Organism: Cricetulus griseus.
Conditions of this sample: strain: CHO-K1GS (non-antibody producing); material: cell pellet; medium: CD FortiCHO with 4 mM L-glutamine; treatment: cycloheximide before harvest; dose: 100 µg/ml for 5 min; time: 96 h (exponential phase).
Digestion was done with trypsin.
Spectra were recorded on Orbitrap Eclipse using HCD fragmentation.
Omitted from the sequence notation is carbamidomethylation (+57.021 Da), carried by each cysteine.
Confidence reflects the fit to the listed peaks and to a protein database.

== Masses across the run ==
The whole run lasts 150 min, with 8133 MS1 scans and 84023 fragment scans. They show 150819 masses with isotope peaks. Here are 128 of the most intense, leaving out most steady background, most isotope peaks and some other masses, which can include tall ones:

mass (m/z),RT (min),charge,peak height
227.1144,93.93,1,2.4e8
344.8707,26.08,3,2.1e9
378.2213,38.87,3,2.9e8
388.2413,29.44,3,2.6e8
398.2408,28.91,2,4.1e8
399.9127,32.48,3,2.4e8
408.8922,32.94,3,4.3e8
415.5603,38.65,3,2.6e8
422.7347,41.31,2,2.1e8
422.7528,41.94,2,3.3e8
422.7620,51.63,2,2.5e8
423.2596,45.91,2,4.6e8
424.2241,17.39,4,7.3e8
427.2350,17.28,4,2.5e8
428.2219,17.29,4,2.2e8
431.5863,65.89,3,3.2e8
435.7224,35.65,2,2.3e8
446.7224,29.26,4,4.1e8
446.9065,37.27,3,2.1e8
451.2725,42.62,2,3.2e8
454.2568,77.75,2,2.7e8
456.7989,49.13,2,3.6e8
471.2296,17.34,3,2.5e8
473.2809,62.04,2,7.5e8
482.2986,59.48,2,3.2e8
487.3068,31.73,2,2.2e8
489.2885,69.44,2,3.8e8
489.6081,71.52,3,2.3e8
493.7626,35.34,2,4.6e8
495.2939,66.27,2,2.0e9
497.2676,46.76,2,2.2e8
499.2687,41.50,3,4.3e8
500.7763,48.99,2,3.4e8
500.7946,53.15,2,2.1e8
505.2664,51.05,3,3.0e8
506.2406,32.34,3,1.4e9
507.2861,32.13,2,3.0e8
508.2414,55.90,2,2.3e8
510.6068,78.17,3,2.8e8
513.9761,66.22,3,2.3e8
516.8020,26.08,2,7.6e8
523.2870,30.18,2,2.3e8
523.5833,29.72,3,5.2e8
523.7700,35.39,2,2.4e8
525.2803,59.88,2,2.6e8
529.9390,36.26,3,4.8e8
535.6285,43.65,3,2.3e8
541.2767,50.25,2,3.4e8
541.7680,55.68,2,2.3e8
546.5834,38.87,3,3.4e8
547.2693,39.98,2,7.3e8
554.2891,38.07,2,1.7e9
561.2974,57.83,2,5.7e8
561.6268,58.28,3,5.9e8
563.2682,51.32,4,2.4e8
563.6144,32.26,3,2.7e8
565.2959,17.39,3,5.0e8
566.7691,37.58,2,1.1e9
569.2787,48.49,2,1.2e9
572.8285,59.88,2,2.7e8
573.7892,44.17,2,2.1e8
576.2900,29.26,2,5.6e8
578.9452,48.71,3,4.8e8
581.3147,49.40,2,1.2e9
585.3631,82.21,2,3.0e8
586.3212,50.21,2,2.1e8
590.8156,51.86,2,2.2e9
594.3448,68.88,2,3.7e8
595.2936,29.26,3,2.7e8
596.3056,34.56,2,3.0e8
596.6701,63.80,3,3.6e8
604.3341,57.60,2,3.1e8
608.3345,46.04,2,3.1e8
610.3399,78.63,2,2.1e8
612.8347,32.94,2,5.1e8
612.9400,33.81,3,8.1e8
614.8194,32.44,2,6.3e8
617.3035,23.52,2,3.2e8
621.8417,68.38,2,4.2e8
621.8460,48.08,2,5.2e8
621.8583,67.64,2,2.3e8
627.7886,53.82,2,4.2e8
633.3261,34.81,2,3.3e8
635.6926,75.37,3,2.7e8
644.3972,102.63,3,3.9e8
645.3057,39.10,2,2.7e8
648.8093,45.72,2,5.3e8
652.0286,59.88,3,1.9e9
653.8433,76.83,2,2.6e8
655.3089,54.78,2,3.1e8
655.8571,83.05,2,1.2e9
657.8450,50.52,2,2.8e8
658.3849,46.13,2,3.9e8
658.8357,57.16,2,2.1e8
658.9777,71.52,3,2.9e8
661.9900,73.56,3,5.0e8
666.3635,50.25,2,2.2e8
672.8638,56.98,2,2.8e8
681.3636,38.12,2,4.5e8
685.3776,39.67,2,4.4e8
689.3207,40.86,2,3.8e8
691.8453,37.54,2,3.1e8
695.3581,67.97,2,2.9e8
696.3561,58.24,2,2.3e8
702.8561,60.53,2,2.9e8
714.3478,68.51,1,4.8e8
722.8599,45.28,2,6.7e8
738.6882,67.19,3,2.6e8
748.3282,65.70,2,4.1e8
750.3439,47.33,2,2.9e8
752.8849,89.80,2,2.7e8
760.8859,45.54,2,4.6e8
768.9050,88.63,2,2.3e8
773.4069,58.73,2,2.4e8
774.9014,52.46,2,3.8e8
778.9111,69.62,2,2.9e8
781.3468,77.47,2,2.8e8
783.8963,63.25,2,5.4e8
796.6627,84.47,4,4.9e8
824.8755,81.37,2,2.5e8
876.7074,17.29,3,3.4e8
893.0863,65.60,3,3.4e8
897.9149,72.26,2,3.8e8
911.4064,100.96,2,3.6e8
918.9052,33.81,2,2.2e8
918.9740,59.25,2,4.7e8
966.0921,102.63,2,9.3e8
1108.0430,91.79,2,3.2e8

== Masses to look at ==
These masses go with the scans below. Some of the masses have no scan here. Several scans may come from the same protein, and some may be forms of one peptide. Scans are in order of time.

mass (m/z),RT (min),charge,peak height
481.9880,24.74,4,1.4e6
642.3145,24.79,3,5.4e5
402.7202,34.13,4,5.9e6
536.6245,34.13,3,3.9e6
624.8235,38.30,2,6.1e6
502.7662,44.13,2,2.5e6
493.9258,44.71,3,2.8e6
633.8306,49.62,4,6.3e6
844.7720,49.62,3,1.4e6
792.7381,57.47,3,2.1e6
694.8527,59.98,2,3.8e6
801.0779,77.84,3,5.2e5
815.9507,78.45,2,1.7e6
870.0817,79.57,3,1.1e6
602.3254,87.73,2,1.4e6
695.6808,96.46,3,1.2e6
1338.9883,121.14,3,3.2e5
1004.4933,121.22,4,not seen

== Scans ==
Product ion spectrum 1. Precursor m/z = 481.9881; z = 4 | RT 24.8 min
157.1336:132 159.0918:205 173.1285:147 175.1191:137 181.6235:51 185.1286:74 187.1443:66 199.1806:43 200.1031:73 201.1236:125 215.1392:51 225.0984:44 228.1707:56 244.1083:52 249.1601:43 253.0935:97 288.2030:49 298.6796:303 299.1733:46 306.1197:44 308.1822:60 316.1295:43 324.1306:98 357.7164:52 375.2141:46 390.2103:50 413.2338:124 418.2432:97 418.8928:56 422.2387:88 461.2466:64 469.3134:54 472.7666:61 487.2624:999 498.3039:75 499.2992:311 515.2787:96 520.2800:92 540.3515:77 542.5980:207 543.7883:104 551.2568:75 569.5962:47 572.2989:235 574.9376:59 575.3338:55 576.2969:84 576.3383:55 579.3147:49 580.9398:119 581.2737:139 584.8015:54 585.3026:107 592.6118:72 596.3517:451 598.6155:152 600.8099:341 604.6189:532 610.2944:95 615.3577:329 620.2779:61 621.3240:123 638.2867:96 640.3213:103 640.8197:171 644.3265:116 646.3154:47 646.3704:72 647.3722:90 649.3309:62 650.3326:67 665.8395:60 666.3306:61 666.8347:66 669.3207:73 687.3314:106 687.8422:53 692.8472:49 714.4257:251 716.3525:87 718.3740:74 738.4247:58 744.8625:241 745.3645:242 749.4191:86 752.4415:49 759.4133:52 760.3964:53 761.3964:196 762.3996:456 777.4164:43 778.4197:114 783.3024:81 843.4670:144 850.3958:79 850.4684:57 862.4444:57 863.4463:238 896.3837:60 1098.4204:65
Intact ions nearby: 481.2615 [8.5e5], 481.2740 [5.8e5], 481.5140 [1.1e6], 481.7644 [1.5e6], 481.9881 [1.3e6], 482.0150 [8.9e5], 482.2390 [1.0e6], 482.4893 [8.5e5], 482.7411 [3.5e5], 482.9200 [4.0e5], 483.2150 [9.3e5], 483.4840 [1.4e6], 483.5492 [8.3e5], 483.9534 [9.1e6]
Labelled peaks: 157.13 is a2, 159.09 is Imm-W, 175.12 is y1, 185.13 is b2, 225.10 is int DH-CO, 228.17 is int VK, 244.11 is int GW, 253.09 is int DH, 299.17 is y5-H2O++, 308.18 is y5++, 316.13 is int WE, 324.13 is int ADH, 357.72 is y6++, 390.21 is y3, 413.23 is y7-H2O++, 422.24 is y7++, 487.26 is y4, 515.28 is y8++, 542.60 is y16+++, 543.79 is y9++, 551.26 is b6, 572.30 is y10++, 580.94 is y17+++, 581.27 is y17+++ iso1, 600.81 is y11++, 604.62 is y18+++, 610.29 is a7, 615.36 is y5, 620.28 is b7-H2O, 638.29 is b7, 644.33 is y12++, 687.84 is y13++, 714.43 is y6, 716.35 is y14++, 744.86 is y15++, 745.36 is y15++ iso1, 843.47 is y7, 896.38 is b11
Candidate peptides:
1) LADHGGSSGGGWEVKPSQR: 99%
Source protein: RNA-binding protein 10 (Rbm10, A0A9J7GLU5)
Likely interfering peptide: EKVDSQYPPVQR (3+, m/z 482.59): 499.30 is y4, 596.35 is y5, 687.33 is b6, 759.41 is y6, 850.40 is b7

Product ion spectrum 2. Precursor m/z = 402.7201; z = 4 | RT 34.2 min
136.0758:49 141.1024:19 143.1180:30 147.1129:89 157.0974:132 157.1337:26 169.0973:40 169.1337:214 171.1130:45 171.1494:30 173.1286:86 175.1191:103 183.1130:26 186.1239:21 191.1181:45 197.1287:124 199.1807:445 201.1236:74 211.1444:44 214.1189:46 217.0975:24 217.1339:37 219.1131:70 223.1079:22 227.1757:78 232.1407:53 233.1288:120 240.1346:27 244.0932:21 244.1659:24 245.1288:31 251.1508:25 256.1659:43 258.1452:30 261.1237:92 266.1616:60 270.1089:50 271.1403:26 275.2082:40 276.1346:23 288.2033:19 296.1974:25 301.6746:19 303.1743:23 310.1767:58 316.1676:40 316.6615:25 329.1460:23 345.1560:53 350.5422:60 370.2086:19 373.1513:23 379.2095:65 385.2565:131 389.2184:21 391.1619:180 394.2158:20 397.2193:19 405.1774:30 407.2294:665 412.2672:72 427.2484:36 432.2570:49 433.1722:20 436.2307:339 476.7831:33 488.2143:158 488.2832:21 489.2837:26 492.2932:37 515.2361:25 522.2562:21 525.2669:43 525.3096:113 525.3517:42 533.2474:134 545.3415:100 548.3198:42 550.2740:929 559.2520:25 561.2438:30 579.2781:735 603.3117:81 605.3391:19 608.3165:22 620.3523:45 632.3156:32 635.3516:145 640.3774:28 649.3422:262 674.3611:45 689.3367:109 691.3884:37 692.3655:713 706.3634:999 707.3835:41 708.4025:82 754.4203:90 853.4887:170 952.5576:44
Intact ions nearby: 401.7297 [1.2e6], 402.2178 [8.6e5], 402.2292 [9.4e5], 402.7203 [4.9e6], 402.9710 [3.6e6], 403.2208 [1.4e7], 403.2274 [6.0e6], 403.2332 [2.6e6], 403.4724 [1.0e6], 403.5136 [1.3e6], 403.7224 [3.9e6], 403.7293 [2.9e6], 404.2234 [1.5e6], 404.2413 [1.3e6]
Labelled peaks: 147.11 is y1, 191.12 is a2, 219.11 is b2, 275.21 is y2, 276.13 is b3, 350.54 is y9+++, 373.15 is b4-H2O, 391.16 is b4, 412.27 is y3, 427.25 is y7++, 476.78 is y8++, 488.21 is b5, 525.31 is y9++, 525.35 is y4, 559.25 is b6, 640.38 is y5, 754.42 is y6, 853.49 is y7, 952.56 is y8
Candidate peptides:
1) FAGDPAPVVNDIHKK: 90%
Source protein: Dystroglycan 1 (Dag1, A0A9J7K4Y0)
Likely interfering peptide: VGVNGFGR (2+, m/z 403.22): 157.10 is b2, 175.12 is y1, 232.14 is y2, 256.17 is b3, 370.21 is b4, 379.21 is y3, 436.23 is y4, 550.27 is y5, 649.34 is y6, 706.36 is y7

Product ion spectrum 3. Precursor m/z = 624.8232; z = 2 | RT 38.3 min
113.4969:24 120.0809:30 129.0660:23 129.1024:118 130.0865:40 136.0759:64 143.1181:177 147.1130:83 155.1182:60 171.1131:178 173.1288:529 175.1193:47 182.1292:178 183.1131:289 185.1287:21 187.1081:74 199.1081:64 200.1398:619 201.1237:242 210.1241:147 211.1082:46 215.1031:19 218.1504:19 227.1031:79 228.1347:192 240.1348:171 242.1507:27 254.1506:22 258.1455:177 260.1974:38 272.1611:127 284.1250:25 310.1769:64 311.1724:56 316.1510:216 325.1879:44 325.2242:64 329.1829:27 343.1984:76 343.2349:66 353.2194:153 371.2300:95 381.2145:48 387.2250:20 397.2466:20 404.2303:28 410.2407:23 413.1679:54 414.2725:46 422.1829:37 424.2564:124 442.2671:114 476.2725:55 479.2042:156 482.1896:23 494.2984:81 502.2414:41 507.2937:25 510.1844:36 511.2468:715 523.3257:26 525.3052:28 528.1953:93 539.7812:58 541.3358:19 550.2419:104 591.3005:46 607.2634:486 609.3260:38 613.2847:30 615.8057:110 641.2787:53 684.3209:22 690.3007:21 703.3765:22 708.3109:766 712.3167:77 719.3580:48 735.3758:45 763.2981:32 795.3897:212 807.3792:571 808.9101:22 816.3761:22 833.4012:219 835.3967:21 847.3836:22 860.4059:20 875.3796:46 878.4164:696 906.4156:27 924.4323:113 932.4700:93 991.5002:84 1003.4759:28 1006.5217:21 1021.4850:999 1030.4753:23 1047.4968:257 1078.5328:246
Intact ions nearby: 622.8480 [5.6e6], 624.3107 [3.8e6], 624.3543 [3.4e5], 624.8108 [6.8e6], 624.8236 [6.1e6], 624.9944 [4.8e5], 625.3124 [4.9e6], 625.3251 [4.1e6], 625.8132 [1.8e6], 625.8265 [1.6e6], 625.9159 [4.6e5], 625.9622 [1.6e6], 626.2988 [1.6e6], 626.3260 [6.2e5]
Labelled peaks: 143.12 is a2, 171.11 is b2, 175.12 is y1, 240.13 is b3-H2O, 254.15 is int SIA-H2O, 258.15 is b3, 272.16 is int SIA, 329.18 is int AVTG, 343.23 is a4, 353.22 is b4-H2O, 371.23 is b4, 414.27 is a5, 422.18 is y3, 424.26 is b5-H2O, 442.27 is b5, 479.20 is y4, 523.33 is b6-H2O, 541.34 is b6, 550.24 is y5, 607.26 is y6, 690.30 is y7-H2O, 708.31 is y7, 807.38 is y8, 860.41 is y9-H2O, 878.42 is y9, 991.50 is y10, 1078.53 is y11
Candidate peptides:
1) AVSIAVTGAGSCR: 99%
Source protein: Dystroglycan 1 (Dag1, A0A9J7K4Y0)
Likely interfering peptide: SLDVNQDSELK (2+, m/z 624.31): 147.11 is y1, 201.12 is b2, 260.20 is y2, 316.15 is b3, 476.27 is y4, 591.30 is y5, 719.36 is y6, 833.40 is y7, 932.47 is y8, 1047.50 is y9

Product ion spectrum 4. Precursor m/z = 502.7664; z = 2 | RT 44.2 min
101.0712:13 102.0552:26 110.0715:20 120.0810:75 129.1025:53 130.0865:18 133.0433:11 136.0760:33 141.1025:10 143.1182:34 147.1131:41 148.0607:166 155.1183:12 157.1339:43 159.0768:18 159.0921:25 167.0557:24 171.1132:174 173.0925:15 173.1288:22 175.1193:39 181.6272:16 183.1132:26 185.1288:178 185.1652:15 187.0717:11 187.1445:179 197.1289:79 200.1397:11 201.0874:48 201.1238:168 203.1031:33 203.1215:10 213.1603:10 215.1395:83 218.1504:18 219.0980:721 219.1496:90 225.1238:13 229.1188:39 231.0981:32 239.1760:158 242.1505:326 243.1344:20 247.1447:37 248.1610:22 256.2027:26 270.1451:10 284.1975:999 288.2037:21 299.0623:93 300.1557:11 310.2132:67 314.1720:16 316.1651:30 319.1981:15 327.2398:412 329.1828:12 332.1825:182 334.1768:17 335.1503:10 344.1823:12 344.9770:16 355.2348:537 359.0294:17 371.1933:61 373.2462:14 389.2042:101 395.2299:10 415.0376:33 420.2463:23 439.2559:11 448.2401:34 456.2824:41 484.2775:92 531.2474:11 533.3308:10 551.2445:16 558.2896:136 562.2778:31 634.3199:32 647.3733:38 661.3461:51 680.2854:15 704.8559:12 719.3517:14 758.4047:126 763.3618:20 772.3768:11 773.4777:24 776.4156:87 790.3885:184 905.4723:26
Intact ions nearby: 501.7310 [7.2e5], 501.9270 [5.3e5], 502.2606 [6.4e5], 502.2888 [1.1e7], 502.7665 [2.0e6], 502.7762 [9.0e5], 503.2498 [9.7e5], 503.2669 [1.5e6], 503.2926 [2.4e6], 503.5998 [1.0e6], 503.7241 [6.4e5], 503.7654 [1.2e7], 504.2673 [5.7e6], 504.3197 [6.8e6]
Labelled peaks: 102.06 is Imm-E, 133.04 is Imm-C(cam), 175.12 is y1, 187.14 is a2, 197.13 is b2-H2O, 215.14 is b2, 335.15 is y2, 344.18 is b3, 562.28 is y4, 661.35 is y5, 772.38 is y6-H2O, 790.39 is y6
Candidate peptides:
1) TIEVNLCR: 90%
Source protein: Large ribosomal subunit protein bL32m (Mrpl32, A0A8C2MA28)
Likely interfering peptide: DLENLTATK (2+, m/z 502.77): 147.11 is y1, 229.12 is b2, 248.16 is y2, 319.20 is y3, 420.25 is y4, 533.33 is y5, 647.37 is y6, 776.42 is y7

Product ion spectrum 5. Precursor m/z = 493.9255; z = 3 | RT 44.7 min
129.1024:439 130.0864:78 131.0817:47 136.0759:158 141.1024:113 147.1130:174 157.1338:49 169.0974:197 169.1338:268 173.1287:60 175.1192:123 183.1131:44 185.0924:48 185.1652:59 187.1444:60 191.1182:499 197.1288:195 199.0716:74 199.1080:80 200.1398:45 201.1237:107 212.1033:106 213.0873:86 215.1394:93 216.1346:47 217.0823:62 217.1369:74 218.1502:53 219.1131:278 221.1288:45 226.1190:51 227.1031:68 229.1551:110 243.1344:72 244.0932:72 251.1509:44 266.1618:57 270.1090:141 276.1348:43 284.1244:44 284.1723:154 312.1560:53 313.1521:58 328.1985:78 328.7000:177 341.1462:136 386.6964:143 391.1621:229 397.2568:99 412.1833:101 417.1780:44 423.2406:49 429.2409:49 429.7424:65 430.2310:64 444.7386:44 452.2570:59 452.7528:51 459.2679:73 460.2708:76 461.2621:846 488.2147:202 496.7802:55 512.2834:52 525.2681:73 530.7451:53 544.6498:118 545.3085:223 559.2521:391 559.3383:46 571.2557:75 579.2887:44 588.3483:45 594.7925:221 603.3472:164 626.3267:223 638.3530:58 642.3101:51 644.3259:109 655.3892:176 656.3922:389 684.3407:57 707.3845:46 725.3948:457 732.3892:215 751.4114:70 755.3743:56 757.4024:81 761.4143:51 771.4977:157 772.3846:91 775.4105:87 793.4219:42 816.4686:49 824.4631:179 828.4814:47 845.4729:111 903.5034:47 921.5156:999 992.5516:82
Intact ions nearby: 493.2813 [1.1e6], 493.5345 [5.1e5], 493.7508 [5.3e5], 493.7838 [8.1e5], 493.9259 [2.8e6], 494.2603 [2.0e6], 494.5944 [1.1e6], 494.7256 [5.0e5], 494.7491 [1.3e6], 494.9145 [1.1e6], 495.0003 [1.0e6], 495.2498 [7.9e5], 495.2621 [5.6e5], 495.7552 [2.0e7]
Against scan 2, this peptide measures about 128.10 Da lighter. The peaks in common include that scan's b2, b3, b4, b5, b6 and y1. Shifted by that mass: that scan's y3 to 284.17 (y2 here), y4 to 397.26 (y3 here), y5 to 512.28 (y4 here), y6 to 626.33 (y5 here), y7 to 725.39 (y6 here).
Labelled peaks: 129.10 is y1-H2O, 130.09 is y1-NH3, 141.10 is int PA-CO, 147.11 is y1, 169.10 is int PA, 169.13 is int PV-CO, 185.09 is int DP-CO, 191.12 is a2, 197.13 is int PV, 213.09 is int DP, 219.11 is b2, 244.09 is int AGD, 251.15 is int IH, 266.16 is y2-H2O, 270.11 is int GDP, 276.13 is b3, 284.12 is int DPA, 284.17 is y2, 341.15 is int AGDP, 391.16 is b4, 397.26 is y3, 452.26 is y8-H2O++, 452.75 is y8-NH3++, 461.26 is y8++, 488.21 is b5, 496.78 is y9++, 512.28 is y4, 525.27 is int PVVND, 545.31 is y10++, 559.25 is b6, 626.33 is y5, 638.35 is int PVVNDI, 707.38 is y6-H2O, 725.39 is y6, 755.37 is b8, 824.46 is y7, 903.50 is y8-H2O, 921.52 is y8, 992.55 is y9
Candidate peptides:
1) FAGDPAPVVNDIHK: 99%
Source protein: Dystroglycan 1 (Dag1, A0A9J7K4Y0)

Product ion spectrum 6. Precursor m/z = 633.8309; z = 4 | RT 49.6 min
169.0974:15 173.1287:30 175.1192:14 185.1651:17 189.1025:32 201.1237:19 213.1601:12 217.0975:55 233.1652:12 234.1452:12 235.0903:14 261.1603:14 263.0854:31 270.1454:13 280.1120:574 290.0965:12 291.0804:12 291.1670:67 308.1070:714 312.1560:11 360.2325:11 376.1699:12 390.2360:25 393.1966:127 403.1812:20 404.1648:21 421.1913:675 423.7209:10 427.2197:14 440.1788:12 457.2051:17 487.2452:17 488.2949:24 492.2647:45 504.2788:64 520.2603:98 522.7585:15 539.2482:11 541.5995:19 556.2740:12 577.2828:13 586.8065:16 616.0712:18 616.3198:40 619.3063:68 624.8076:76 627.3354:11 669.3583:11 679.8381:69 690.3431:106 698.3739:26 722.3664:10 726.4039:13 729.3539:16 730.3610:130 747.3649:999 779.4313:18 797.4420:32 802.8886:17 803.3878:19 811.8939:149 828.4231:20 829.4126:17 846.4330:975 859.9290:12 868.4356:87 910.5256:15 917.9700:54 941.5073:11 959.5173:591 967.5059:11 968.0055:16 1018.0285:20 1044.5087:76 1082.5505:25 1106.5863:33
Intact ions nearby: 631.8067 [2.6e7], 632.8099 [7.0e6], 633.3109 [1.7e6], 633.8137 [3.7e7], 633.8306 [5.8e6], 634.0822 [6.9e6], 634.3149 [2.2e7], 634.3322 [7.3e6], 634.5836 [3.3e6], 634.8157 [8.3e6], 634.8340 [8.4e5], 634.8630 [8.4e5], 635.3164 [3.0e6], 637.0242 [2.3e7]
Labelled peaks: 169.10 is b2, 175.12 is y1, 270.15 is b3, 360.23 is y3, 487.25 is y13+++, 488.29 is y4, 522.76 is y9++, 541.60 is y14+++, 586.81 is y10++, 616.07 is y22++++, 616.32 is y22++++ iso1, 679.84 is y12++, 698.37 is b7, 730.36 is y13++, 779.43 is b8-H2O, 797.44 is b8, 802.89 is y14-H2O++, 803.39 is y14-NH3++, 811.89 is y14++, 859.93 is y15-NH3++, 868.44 is y15++, 910.53 is b9, 917.97 is y16++, 967.51 is y17++, 968.01 is y17++ iso1, 1018.03 is y18++, 1044.51 is y9, 1082.55 is y19++
Candidate peptides:
1) APTVETVVLYTGEKPSEQDQGKR: 90%
Source protein: Large ribosomal subunit protein bL32m (Mrpl32, A0A8C2MA28)
Likely interfering peptide: CFIVGADNVGSK (2+, m/z 633.81): 234.15 is y2, 291.17 is y3, 308.11 is b2, 390.24 is y4, 421.19 is b3, 504.28 is y5, 520.26 is b4, 577.28 is b5, 619.31 is y6, 690.34 is y7, 747.36 is y8, 846.43 is y9, 959.52 is y10, 1106.59 is y11

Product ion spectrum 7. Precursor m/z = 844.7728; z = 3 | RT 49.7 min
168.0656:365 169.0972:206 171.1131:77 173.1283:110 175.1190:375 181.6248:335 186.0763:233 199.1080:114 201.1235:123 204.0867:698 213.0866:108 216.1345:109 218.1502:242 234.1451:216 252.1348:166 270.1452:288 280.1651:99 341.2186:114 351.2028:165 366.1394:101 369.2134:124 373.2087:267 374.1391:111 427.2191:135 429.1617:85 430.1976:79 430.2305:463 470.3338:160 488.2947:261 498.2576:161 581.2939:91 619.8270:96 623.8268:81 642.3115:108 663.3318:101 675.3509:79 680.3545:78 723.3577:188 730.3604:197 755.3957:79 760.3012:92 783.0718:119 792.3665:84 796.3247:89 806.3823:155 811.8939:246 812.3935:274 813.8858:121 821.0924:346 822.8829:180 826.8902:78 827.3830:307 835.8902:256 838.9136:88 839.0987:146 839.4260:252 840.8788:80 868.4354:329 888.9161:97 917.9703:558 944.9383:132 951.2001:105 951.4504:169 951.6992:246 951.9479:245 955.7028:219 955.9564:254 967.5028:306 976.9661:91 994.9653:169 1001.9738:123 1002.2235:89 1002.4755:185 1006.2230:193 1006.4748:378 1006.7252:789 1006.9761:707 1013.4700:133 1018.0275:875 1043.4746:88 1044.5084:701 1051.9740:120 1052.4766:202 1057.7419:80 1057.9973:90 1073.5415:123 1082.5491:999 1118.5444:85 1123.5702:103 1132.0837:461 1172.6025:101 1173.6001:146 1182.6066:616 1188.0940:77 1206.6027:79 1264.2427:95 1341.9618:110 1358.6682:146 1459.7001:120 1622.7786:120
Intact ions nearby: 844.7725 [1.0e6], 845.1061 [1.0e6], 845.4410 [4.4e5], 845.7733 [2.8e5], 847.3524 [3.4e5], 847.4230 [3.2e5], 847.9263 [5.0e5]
Same neutral mass as scan 6, at another charge and at about the same time. Recurring here: that scan's y9, y13++, y14++, y15++, y16++, y17++, y18++ and y19++.
Labelled peaks: 169.10 is b2, 175.12 is y1, 252.13 is b3-H2O, 270.15 is b3, 341.22 is a4, 351.20 is b4-H2O, 369.21 is b4, 427.22 is int PTVE, 488.29 is y4, 498.26 is b5, 581.29 is b6-H2O, 730.36 is y13++, 811.89 is y14++, 812.39 is y14++ iso1, 821.09 is y22+++, 839.10 is p-NH3+++, 839.43 is p-NH3+++ iso1, 868.44 is y15++, 917.97 is y16++, 967.50 is y17++, 1018.03 is y18++, 1044.51 is y9, 1073.54 is y19-H2O++, 1082.55 is y19++, 1123.57 is y20-NH3++, 1132.08 is y20++, 1172.60 is y10, 1173.60 is y21-H2O++, 1182.61 is y21++, 1358.67 is y12, 1622.78 is y14
Candidate peptides:
1) APTVETVVLYTGEKPSEQDQGKR: 99%
Source protein: Large ribosomal subunit protein bL32m (Mrpl32, A0A8C2MA28)

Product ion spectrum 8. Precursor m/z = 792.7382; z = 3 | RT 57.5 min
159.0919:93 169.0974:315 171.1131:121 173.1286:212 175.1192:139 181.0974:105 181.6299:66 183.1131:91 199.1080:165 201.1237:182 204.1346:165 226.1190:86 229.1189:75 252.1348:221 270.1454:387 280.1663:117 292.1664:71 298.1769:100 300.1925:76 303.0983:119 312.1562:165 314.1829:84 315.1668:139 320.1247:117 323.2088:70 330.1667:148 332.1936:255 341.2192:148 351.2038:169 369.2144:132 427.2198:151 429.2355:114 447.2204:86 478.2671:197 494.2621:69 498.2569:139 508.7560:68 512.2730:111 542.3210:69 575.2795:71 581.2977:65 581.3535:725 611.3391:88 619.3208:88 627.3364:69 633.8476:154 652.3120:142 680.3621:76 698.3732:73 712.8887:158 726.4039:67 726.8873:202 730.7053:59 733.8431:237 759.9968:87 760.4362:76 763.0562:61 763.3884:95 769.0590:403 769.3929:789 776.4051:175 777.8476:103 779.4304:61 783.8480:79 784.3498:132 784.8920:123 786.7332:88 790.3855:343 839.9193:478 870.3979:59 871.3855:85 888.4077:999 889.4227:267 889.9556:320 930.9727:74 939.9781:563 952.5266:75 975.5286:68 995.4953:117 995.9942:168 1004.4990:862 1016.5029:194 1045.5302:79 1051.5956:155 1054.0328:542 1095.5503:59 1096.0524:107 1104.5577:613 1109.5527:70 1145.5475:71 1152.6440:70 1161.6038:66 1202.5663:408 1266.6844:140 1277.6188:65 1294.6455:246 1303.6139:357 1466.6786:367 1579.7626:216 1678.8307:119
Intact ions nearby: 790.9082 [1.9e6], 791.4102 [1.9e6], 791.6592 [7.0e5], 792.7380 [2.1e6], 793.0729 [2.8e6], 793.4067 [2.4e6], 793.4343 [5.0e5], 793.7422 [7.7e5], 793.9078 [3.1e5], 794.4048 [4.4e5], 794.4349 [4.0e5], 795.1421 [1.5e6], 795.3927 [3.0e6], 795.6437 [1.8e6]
Compared with scan 6, this peptide measures about 156.10 Da lighter. The peaks in common include scan 6's b2, b3 and b7. Moved by the same mass, divided by the ion's charge: scan 6's y3 to 204.13 (y2 here), y4 to 332.19 (y3 here), y9 to 888.41 (y8 here), y10++ to 508.76 (y9++ here), y13++ to 652.31 (y12++ here).
Labelled peaks: 169.10 is b2, 171.11 is int PT-CO, 173.13 is int TV-CO, 181.10 is int PT-H2O, 183.11 is int TV-H2O, 199.11 is int PT, 201.12 is int TV, 204.13 is y2, 229.12 is int VE, 252.13 is b3-H2O, 270.15 is b3, 280.17 is int PTV-H2O, 298.18 is int PTV, 300.19 is int TVV, 312.16 is int TVE-H2O, 314.18 is y3-H2O, 315.17 is y3-NH3, 330.17 is int TVE, 332.19 is y3, 341.22 is a4, 351.20 is b4-H2O, 369.21 is b4, 427.22 is int PTVE, 429.24 is int VETV, 447.22 is y4, 498.26 is b5, 508.76 is y9++, 575.28 is y5, 581.30 is b6-H2O, 627.34 is int PTVETV, 652.31 is y12++, 680.36 is b7-H2O, 698.37 is b7, 733.84 is y13++, 769.06 is y21+++, 769.39 is y21+++ iso1, 779.43 is b8-H2O, 786.73 is p-H2O+++, 790.39 is y14++, 839.92 is y15++, 870.40 is y8-H2O, 871.39 is y8-NH3, 888.41 is y8, 930.97 is y17-H2O++, 939.98 is y17++, 995.50 is y18-H2O++, 995.99 is y18-NH3++, 1004.50 is y18++, 1016.50 is y9, 1054.03 is y19++, 1095.55 is y20-H2O++, 1096.05 is y20-NH3++, 1104.56 is y20++, 1145.55 is y10, 1202.57 is y11, 1303.61 is y12, 1466.68 is y13, 1579.76 is y14, 1678.83 is y15
Candidate peptides:
1) APTVETVVLYTGEKPSEQDQGK: 99%
Source protein: Large ribosomal subunit protein bL32m (Mrpl32, A0A8C2MA28)

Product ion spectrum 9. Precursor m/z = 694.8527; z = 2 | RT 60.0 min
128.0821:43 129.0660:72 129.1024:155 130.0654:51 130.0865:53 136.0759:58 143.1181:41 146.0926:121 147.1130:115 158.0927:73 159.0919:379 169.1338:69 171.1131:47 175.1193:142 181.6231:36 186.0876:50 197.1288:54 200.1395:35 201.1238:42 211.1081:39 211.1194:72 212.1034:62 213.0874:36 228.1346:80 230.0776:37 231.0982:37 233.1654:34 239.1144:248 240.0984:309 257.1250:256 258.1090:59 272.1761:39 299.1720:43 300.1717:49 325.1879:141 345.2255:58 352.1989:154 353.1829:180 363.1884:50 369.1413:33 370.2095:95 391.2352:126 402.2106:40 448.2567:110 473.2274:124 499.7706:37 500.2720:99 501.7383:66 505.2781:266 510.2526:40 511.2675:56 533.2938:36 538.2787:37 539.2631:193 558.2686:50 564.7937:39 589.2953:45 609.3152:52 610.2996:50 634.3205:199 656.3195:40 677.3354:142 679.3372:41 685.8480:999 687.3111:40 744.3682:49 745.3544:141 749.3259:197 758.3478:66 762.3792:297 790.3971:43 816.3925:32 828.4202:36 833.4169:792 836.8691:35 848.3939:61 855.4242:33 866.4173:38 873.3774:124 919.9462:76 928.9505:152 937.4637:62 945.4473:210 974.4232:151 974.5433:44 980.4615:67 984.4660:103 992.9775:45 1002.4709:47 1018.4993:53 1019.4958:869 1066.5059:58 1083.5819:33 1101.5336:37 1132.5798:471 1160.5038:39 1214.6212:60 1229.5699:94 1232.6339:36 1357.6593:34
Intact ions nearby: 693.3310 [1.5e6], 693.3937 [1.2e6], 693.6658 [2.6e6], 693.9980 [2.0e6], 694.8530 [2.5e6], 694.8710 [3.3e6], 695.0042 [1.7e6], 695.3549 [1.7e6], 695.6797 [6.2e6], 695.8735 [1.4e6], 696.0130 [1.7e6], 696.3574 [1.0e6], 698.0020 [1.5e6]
Labelled peaks: 129.10 is y1-H2O, 130.09 is y1-NH3, 147.11 is y1, 159.09 is Imm-W, 212.10 is int GGP, 239.11 is b2-H2O, 240.10 is b2-NH3, 257.13 is b2, 258.11 is int QE, 272.18 is int IW-CO, 300.17 is int IW, 352.20 is b3-H2O, 353.18 is b3-NH3, 370.21 is b3, 391.24 is y3, 448.26 is y4, 501.74 is y9-NH3++, 505.28 is y5, 510.25 is y9++, 538.28 is b4-H2O, 539.26 is b4-NH3, 609.32 is b5-H2O, 610.30 is b5-NH3, 634.32 is y6, 685.85 is p-H2O++, 744.37 is y7-H2O, 745.35 is y7-NH3, 762.38 is y7, 816.39 is y8-NH3, 833.42 is y8, 866.42 is b7-H2O, 980.46 is b9-H2O, 1002.47 is y9-NH3, 1019.50 is y9, 1132.58 is y10
Candidate peptides:
1) QQIWAQEGGPFK: 99%
Source protein: Large ribosomal subunit protein bL32m (Mrpl32, A0A8C2MA28)
Likely interfering peptide: VQEQELKYEFEQGLSEK (3+, m/z 695.35): 228.13 is b2, 363.19 is y3, 533.29 is y5, 790.40 is y7, 937.46 is y8, 1066.51 is y9, 1229.57 is y10, 1357.66 is y11

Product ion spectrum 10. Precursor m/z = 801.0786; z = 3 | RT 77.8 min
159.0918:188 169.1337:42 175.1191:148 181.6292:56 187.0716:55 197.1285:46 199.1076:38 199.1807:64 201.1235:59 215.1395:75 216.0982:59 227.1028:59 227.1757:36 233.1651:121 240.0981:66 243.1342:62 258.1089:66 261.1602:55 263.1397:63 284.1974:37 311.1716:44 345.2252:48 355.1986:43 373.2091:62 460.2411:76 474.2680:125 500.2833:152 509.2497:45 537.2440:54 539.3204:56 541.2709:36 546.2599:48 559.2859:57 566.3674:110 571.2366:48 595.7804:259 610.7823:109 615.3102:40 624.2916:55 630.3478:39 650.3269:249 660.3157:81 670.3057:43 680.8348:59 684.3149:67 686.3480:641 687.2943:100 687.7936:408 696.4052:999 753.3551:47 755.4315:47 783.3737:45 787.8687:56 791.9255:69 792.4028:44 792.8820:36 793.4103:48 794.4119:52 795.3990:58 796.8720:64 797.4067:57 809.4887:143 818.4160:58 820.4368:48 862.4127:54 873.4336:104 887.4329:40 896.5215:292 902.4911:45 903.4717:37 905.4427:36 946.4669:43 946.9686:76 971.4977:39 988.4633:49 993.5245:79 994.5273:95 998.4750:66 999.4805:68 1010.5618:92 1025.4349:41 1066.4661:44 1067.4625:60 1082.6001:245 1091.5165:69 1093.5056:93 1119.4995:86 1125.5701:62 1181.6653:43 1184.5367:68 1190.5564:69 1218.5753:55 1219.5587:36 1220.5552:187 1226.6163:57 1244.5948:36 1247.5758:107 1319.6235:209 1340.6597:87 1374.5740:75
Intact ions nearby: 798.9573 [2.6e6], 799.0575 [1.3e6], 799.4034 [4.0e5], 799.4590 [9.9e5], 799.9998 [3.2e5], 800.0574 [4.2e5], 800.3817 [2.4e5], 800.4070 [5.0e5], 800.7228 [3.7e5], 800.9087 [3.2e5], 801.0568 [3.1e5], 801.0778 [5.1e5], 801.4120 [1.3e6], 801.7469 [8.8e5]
Labelled peaks: 159.09 is Imm-W, 175.12 is y1, 500.28 is y4, 509.25 is a5, 537.24 is b5, 546.26 is b11++, 571.24 is int PASEGE, 610.78 is b12++, 650.33 is b6, 660.32 is b13++, 696.41 is y6, 753.36 is b14++, 787.87 is b15-H2O++, 792.40 is y14++, 795.40 is p-NH3+++, 796.87 is b15++, 809.49 is y7, 818.42 is b8, 887.43 is b9-H2O, 896.52 is y8, 905.44 is b9, 1082.60 is y9, 1091.52 is b11, 1181.67 is y10, 1220.56 is b12, 1319.62 is b13
Candidate peptides:
1) AAQHELPASEGEVWSLPVPVER: 99%
Source protein: Katanin p60 ATPase-containing subunit A1 (KATNA1, A0A061IFF3)
Likely interfering peptide: KLEDLGVFNEAGESNLNMYTR (3+, m/z 800.72): 684.31 is y5, 755.43 is b7, 998.48 is y8, 1184.54 is y10

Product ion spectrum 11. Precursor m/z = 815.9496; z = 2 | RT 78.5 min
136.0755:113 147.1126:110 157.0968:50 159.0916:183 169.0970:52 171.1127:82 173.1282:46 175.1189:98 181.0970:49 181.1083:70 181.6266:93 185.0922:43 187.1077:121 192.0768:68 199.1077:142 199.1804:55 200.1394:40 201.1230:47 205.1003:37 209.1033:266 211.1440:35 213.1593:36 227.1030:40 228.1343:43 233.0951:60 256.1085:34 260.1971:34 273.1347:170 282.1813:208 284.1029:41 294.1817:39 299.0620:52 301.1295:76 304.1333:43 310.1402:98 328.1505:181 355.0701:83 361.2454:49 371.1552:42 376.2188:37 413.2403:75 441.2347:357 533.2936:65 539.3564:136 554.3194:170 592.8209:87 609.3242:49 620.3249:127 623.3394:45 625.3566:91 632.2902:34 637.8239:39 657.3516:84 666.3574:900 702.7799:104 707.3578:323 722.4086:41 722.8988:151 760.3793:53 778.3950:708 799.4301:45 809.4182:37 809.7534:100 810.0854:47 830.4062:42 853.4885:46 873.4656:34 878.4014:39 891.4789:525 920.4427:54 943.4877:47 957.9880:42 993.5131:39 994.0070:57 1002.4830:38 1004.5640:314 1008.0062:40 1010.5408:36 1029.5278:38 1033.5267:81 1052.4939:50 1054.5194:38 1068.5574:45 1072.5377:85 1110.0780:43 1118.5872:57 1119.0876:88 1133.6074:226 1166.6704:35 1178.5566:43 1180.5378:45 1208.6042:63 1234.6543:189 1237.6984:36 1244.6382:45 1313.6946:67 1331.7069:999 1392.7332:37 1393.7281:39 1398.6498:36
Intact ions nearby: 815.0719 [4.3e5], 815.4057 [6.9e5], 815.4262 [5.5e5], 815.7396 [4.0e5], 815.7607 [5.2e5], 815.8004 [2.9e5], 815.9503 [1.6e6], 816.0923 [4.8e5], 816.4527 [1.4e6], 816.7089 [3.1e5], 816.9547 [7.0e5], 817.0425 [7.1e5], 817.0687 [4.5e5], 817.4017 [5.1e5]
Labelled peaks: 147.11 is y1, 169.10 is b2-H2O, 171.11 is int PT-CO, 173.13 is int SI-CO, 181.10 is int PT-H2O, 187.11 is b2, 199.11 is int PT, 201.12 is int SI, 211.14 is int IP, 260.20 is y2, 282.18 is b3-H2O, 310.14 is int PTE-H2O, 328.15 is int PTE, 361.25 is y3, 441.23 is int IPTE, 533.29 is y5, 554.32 is int PTELI, 609.32 is b6-H2O, 620.32 is y6, 625.36 is int PTELIA, 657.35 is y13-H2O++, 666.36 is y13++, 707.36 is y7, 722.41 is b7-H2O, 722.90 is y14++, 760.38 is y8-H2O, 778.40 is y8, 873.47 is y9-H2O, 891.48 is y9, 1004.56 is y10, 1133.61 is y11, 1234.65 is y12, 1313.69 is y13-H2O, 1331.71 is y13
Candidate peptides:
1) VSIPTELIASSGDTIK: 99%
Source protein: Dystroglycan 1 (Dag1, A0A9J7K4Y0)

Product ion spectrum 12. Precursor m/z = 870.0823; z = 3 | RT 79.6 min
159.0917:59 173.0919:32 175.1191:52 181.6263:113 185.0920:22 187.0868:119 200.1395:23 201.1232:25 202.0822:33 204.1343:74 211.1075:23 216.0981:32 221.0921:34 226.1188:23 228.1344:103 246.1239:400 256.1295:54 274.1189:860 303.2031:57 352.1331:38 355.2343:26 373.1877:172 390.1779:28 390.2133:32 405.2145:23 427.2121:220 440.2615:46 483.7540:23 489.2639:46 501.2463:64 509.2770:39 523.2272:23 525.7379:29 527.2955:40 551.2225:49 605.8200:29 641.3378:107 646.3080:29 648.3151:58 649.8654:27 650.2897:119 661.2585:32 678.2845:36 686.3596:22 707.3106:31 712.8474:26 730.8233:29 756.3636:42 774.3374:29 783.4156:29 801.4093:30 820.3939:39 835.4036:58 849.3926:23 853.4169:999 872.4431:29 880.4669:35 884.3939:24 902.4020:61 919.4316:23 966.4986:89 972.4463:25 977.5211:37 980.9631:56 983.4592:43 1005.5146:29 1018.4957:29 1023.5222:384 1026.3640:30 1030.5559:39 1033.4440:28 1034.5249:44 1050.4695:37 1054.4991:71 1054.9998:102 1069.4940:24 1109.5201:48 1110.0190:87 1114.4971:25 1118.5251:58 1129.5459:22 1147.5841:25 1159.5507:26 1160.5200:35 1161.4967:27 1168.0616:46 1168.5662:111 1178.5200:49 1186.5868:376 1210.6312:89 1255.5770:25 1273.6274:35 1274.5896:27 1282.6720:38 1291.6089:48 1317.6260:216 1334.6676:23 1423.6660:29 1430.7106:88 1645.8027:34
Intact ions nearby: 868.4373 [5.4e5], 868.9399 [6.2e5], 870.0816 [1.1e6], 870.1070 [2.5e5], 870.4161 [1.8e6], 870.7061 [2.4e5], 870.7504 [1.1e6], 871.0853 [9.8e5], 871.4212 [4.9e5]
Labelled peaks: 159.09 is Imm-W, 200.14 is int VQ-CO, 202.08 is int NS, 204.13 is y2, 216.10 is int SQ, 221.09 is int YG, 228.13 is int VQ, 246.12 is a2, 274.12 is b2, 303.20 is y3, 352.13 is int MYG, 373.19 is b3, 390.18 is int QFN, 427.21 is y8++, 440.26 is y4, 483.75 is y9++, 501.25 is b4, 527.30 is y5, 551.22 is int PDNSH, 641.34 is y6, 648.32 is b5, 650.29 is int PDNSHV, 756.36 is y7, 835.40 is y8-H2O, 849.39 is b7, 853.42 is y8, 966.50 is y9, 972.45 is y18-NH3++, 980.96 is y18++, 1005.51 is y10-H2O, 1023.52 is y10, 1033.44 is b9-NH3, 1050.47 is b9, 1054.50 is y19++, 1055.00 is y19++ iso1, 1109.52 is y20-H2O++, 1110.02 is y20-NH3++, 1118.53 is y20++, 1159.55 is y21-NH3++, 1160.52 is b10-H2O, 1161.50 is b10-NH3, 1168.06 is y21++, 1168.57 is y11-H2O, 1178.52 is b10, 1186.59 is y11, 1274.59 is b11-NH3, 1291.61 is b11, 1317.63 is y12, 1430.71 is y13, 1645.80 is y15
Candidate peptides:
1) SWVQFNSNSQLMYGLPDNSHVGK: 99%
Source protein: Dystroglycan 1 (Dag1, A0A9J7K4Y0)

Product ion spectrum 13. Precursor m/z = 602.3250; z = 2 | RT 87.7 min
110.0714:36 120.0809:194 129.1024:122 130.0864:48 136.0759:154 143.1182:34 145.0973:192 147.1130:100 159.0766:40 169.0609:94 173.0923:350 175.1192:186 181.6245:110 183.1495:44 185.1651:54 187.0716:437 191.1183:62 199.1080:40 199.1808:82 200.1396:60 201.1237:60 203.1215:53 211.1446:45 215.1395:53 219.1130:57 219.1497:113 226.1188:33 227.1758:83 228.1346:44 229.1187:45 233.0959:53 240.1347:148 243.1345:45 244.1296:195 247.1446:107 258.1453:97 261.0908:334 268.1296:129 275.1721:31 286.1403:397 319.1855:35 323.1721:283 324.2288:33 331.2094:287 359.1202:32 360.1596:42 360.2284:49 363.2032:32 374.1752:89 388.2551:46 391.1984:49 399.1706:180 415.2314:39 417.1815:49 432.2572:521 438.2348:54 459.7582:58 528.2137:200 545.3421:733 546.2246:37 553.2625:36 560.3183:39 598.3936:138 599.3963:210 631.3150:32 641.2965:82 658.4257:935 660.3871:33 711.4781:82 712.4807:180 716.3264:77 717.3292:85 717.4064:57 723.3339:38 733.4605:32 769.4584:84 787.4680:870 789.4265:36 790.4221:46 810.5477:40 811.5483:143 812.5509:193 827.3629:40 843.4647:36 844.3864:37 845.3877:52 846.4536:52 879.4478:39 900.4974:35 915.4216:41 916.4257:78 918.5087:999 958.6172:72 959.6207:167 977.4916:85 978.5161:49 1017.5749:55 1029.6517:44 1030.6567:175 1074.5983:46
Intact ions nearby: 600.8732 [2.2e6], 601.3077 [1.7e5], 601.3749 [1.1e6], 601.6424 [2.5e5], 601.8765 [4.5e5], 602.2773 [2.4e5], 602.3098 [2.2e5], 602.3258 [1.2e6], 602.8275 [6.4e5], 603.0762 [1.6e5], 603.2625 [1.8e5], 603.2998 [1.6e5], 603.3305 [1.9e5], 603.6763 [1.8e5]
Labelled peaks: 159.08 is a2, 169.06 is b2-H2O, 175.12 is y1, 187.07 is b2, 199.18 is int LL-CO, 215.14 is int LT, 227.18 is int LL, 233.10 is int ME-CO, 243.13 is int EL, 258.15 is a3, 261.09 is int ME, 268.13 is b3-H2O, 286.14 is b3, 331.21 is y3, 360.16 is int VME, 374.18 is int MEL, 399.17 is b4-H2O, 415.23 is y4-NH3, 417.18 is b4, 432.26 is y4, 459.76 is y8++, 528.21 is b5-H2O, 545.34 is y5, 546.22 is b5, 641.30 is b6-H2O, 658.43 is y6, 769.46 is y7-H2O, 787.47 is y7, 900.50 is y8-H2O, 918.51 is y8, 1017.57 is y9, 1074.60 is y10
Candidate peptides:
1) EGVMELLTGVR: 99%
Source protein: Probable proline--tRNA ligase, mitochondrial (Pars2, A0A9J7JG65)
Likely interfering peptide: TAAFVLPILQK (2+, m/z 600.87): 147.11 is y1, 173.09 is b2, 244.13 is b3, 275.17 is y2, 388.26 is y3, 391.20 is b4, 598.39 is y5, 711.48 is y6, 810.55 is y7

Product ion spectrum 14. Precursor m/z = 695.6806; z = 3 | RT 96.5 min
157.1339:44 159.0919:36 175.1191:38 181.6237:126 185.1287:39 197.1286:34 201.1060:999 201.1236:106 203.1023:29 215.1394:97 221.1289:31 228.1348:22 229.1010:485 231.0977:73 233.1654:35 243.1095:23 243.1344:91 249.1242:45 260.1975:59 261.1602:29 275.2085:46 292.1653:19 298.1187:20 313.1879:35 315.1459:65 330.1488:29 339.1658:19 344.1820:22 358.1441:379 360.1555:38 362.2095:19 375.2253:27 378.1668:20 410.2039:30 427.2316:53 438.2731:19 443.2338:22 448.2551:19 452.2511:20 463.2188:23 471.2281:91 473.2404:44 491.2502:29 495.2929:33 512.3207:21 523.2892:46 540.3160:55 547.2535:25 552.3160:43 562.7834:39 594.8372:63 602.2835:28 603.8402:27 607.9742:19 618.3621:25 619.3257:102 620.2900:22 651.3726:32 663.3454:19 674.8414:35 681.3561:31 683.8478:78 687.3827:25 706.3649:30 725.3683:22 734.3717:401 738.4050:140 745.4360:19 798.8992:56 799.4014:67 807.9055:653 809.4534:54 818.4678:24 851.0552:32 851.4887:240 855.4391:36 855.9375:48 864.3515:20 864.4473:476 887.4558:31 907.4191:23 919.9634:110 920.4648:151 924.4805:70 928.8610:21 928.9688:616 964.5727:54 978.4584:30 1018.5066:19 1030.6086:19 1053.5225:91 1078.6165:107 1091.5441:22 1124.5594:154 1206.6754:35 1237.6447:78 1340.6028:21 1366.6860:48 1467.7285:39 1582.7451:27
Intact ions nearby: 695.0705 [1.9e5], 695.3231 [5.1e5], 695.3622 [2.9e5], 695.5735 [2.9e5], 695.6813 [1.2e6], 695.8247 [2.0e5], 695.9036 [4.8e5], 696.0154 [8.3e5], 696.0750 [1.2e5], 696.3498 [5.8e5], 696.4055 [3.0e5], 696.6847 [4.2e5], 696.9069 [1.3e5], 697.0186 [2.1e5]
Labelled peaks: 159.09 is Imm-W, 175.12 is y1, 358.14 is b3, 448.26 is y4, 471.23 is b4, 725.37 is y6, 798.90 is y14-H2O++, 799.40 is y14-NH3++, 807.91 is y14++, 855.44 is y15-H2O++, 855.94 is y15-NH3++, 864.45 is y15++
Candidate peptides:
1) NGWILPTVYQGMYNATTR: 50%
Source protein: Aflatoxin B1 aldehyde reductase member 3 isoform X1 (LOC100751467, A0A9J7JC84), if the peptide is right

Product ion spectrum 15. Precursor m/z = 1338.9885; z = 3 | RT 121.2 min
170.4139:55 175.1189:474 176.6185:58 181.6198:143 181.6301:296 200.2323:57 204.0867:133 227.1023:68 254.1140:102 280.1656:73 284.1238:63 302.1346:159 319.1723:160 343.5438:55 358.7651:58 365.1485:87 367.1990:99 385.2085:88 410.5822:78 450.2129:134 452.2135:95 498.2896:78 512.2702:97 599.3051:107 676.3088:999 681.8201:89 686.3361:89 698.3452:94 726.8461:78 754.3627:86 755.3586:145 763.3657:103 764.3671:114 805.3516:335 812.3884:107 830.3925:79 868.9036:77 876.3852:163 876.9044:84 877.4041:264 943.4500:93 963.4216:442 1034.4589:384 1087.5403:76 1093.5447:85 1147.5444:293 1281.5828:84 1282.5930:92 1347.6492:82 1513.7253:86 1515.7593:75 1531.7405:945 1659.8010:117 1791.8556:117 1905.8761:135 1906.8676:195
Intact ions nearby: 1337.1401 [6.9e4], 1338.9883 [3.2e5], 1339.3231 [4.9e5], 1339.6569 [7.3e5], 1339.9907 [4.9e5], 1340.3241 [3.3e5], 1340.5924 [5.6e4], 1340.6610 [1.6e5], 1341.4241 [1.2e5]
Labelled peaks: 175.12 is y1, 227.10 is int EP, 284.12 is b3-H2O, 302.13 is b3, 319.17 is y3, 385.21 is int PLSS, 450.21 is y4, 452.21 is int PPAAD, 498.29 is int PSSLL, 512.27 is b5, 599.31 is b6, 676.31 is y6, 686.34 is b7, 755.36 is b8-H2O, 805.35 is y7, 830.39 is b9, 876.39 is y8, 963.42 is y9, 1034.46 is y10, 1147.54 is y11, 1347.65 is y13, 1513.73 is y15-H2O, 1531.74 is y15, 1659.80 is y16, 1905.88 is y18, 1906.87 is y18 iso1
Candidate peptides:
1) EATPLSSSGPPAADLMSSALLIDMQPSSLLASAEPEMSGR: 90%
Source protein: Synaptopodin isoform X2 (Synpo, A0A9J7JG81)

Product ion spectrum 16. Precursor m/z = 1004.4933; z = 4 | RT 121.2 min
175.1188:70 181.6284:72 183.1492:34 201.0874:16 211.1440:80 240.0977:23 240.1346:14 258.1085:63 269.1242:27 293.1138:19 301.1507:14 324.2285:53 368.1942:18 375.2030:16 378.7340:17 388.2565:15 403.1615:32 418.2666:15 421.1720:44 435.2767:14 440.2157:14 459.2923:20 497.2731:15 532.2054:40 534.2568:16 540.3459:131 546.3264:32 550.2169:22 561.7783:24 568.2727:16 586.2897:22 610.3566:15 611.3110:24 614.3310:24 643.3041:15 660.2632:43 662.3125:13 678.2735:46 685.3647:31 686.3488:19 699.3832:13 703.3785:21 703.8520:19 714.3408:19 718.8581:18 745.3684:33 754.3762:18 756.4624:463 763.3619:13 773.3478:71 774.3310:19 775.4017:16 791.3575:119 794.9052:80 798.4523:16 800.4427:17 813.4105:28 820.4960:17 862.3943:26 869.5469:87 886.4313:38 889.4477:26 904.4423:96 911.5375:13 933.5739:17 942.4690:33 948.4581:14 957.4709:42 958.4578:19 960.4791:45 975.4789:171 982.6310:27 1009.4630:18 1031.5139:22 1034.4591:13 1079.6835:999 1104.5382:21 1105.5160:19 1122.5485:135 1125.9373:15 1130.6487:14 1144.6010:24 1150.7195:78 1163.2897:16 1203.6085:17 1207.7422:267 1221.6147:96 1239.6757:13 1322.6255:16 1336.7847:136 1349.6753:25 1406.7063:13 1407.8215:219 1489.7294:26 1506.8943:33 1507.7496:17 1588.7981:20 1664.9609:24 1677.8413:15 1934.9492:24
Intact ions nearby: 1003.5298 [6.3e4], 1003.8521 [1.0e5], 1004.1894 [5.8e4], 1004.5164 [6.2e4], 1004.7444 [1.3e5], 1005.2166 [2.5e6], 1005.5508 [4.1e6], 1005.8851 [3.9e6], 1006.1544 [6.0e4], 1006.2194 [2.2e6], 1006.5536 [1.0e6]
Labelled peaks: 175.12 is y1, 201.09 is b2, 686.35 is b7, 1034.46 is y10, 1934.95 is y39-NH3++
Candidate peptides:
1) EATPLSSSGPPAADLMSSALLIDMQPSSLLASAEPEMSGR: 45%
Source protein: Synaptopodin isoform X2 (Synpo, A0A9J7JG81), if the peptide is right
Likely interfering peptide: EQYEQILAFVQGTVAEGAPIIPISAQLK (3+, m/z 1005.22): 258.11 is b2, 388.26 is y3, 421.17 is b3, 459.29 is y4, 546.33 is y5, 550.22 is b4, 678.27 is b5, 756.46 is y7, 791.36 is b6, 869.55 is y8, 904.44 is b7, 975.48 is b8, 982.63 is y9, 1079.68 is y10, 1122.55 is b9, 1150.72 is y11, 1207.74 is y12, 1221.61 is b10, 1336.78 is y13, 1349.68 is b11, 1407.82 is y14, 1506.89 is y15, 1507.75 is b13, 1664.96 is y17, 1677.84 is b15

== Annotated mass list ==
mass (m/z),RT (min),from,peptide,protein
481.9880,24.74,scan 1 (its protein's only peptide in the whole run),LADHGGSSGGGWEVKPSQR,Rbm10 (rests on one peptide)
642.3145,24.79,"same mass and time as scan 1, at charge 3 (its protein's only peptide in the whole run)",LADHGGSSGGGWEVKPSQR,Rbm10 (rests on one peptide)
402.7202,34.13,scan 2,FAGDPAPVVNDIHKK,Dag1
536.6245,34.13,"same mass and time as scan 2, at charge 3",FAGDPAPVVNDIHKK,Dag1
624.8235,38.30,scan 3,AVSIAVTGAGSCR,Dag1
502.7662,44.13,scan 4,TIEVNLCR,Mrpl32
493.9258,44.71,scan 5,FAGDPAPVVNDIHK,Dag1
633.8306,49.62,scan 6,APTVETVVLYTGEKPSEQDQGKR,Mrpl32
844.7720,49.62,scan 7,APTVETVVLYTGEKPSEQDQGKR,Mrpl32
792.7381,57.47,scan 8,APTVETVVLYTGEKPSEQDQGK,Mrpl32
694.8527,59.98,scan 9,QQIWAQEGGPFK,Mrpl32
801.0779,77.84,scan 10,AAQHELPASEGEVWSLPVPVER,KATNA1
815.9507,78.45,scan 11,VSIPTELIASSGDTIK,Dag1
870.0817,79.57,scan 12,SWVQFNSNSQLMYGLPDNSHVGK,Dag1
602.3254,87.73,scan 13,EGVMELLTGVR,Pars2
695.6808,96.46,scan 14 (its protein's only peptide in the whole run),NGWILPTVYQGMYNATTR (only a guess),"Aflatoxin B1 aldehyde reductase member 3 isoform X1 (A0A9J7JC84), if the peptide is right (rests on one peptide)"
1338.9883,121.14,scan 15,EATPLSSSGPPAADLMSSALLIDMQPSSLLASAEPEMSGR,Synpo
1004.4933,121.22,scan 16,EATPLSSSGPPAADLMSSALLIDMQPSSLLASAEPEMSGR (only a guess),"Synpo, if the peptide is right"

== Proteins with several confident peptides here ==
- Scans 2, 3, 5, 11 and 12: 5 peptides of Dystroglycan 1 (Dag1, A0A9J7K4Y0). These scans cover residues 80-95, 550-572, 612-626 and 702-714 of its 895 residues.
- Scans 4, 6, 7, 8 and 9: 4 peptides of Large ribosomal subunit protein bL32m (Mrpl32, A0A8C2MA28). These scans cover residues 90-97 and 143-177 of its 192 residues.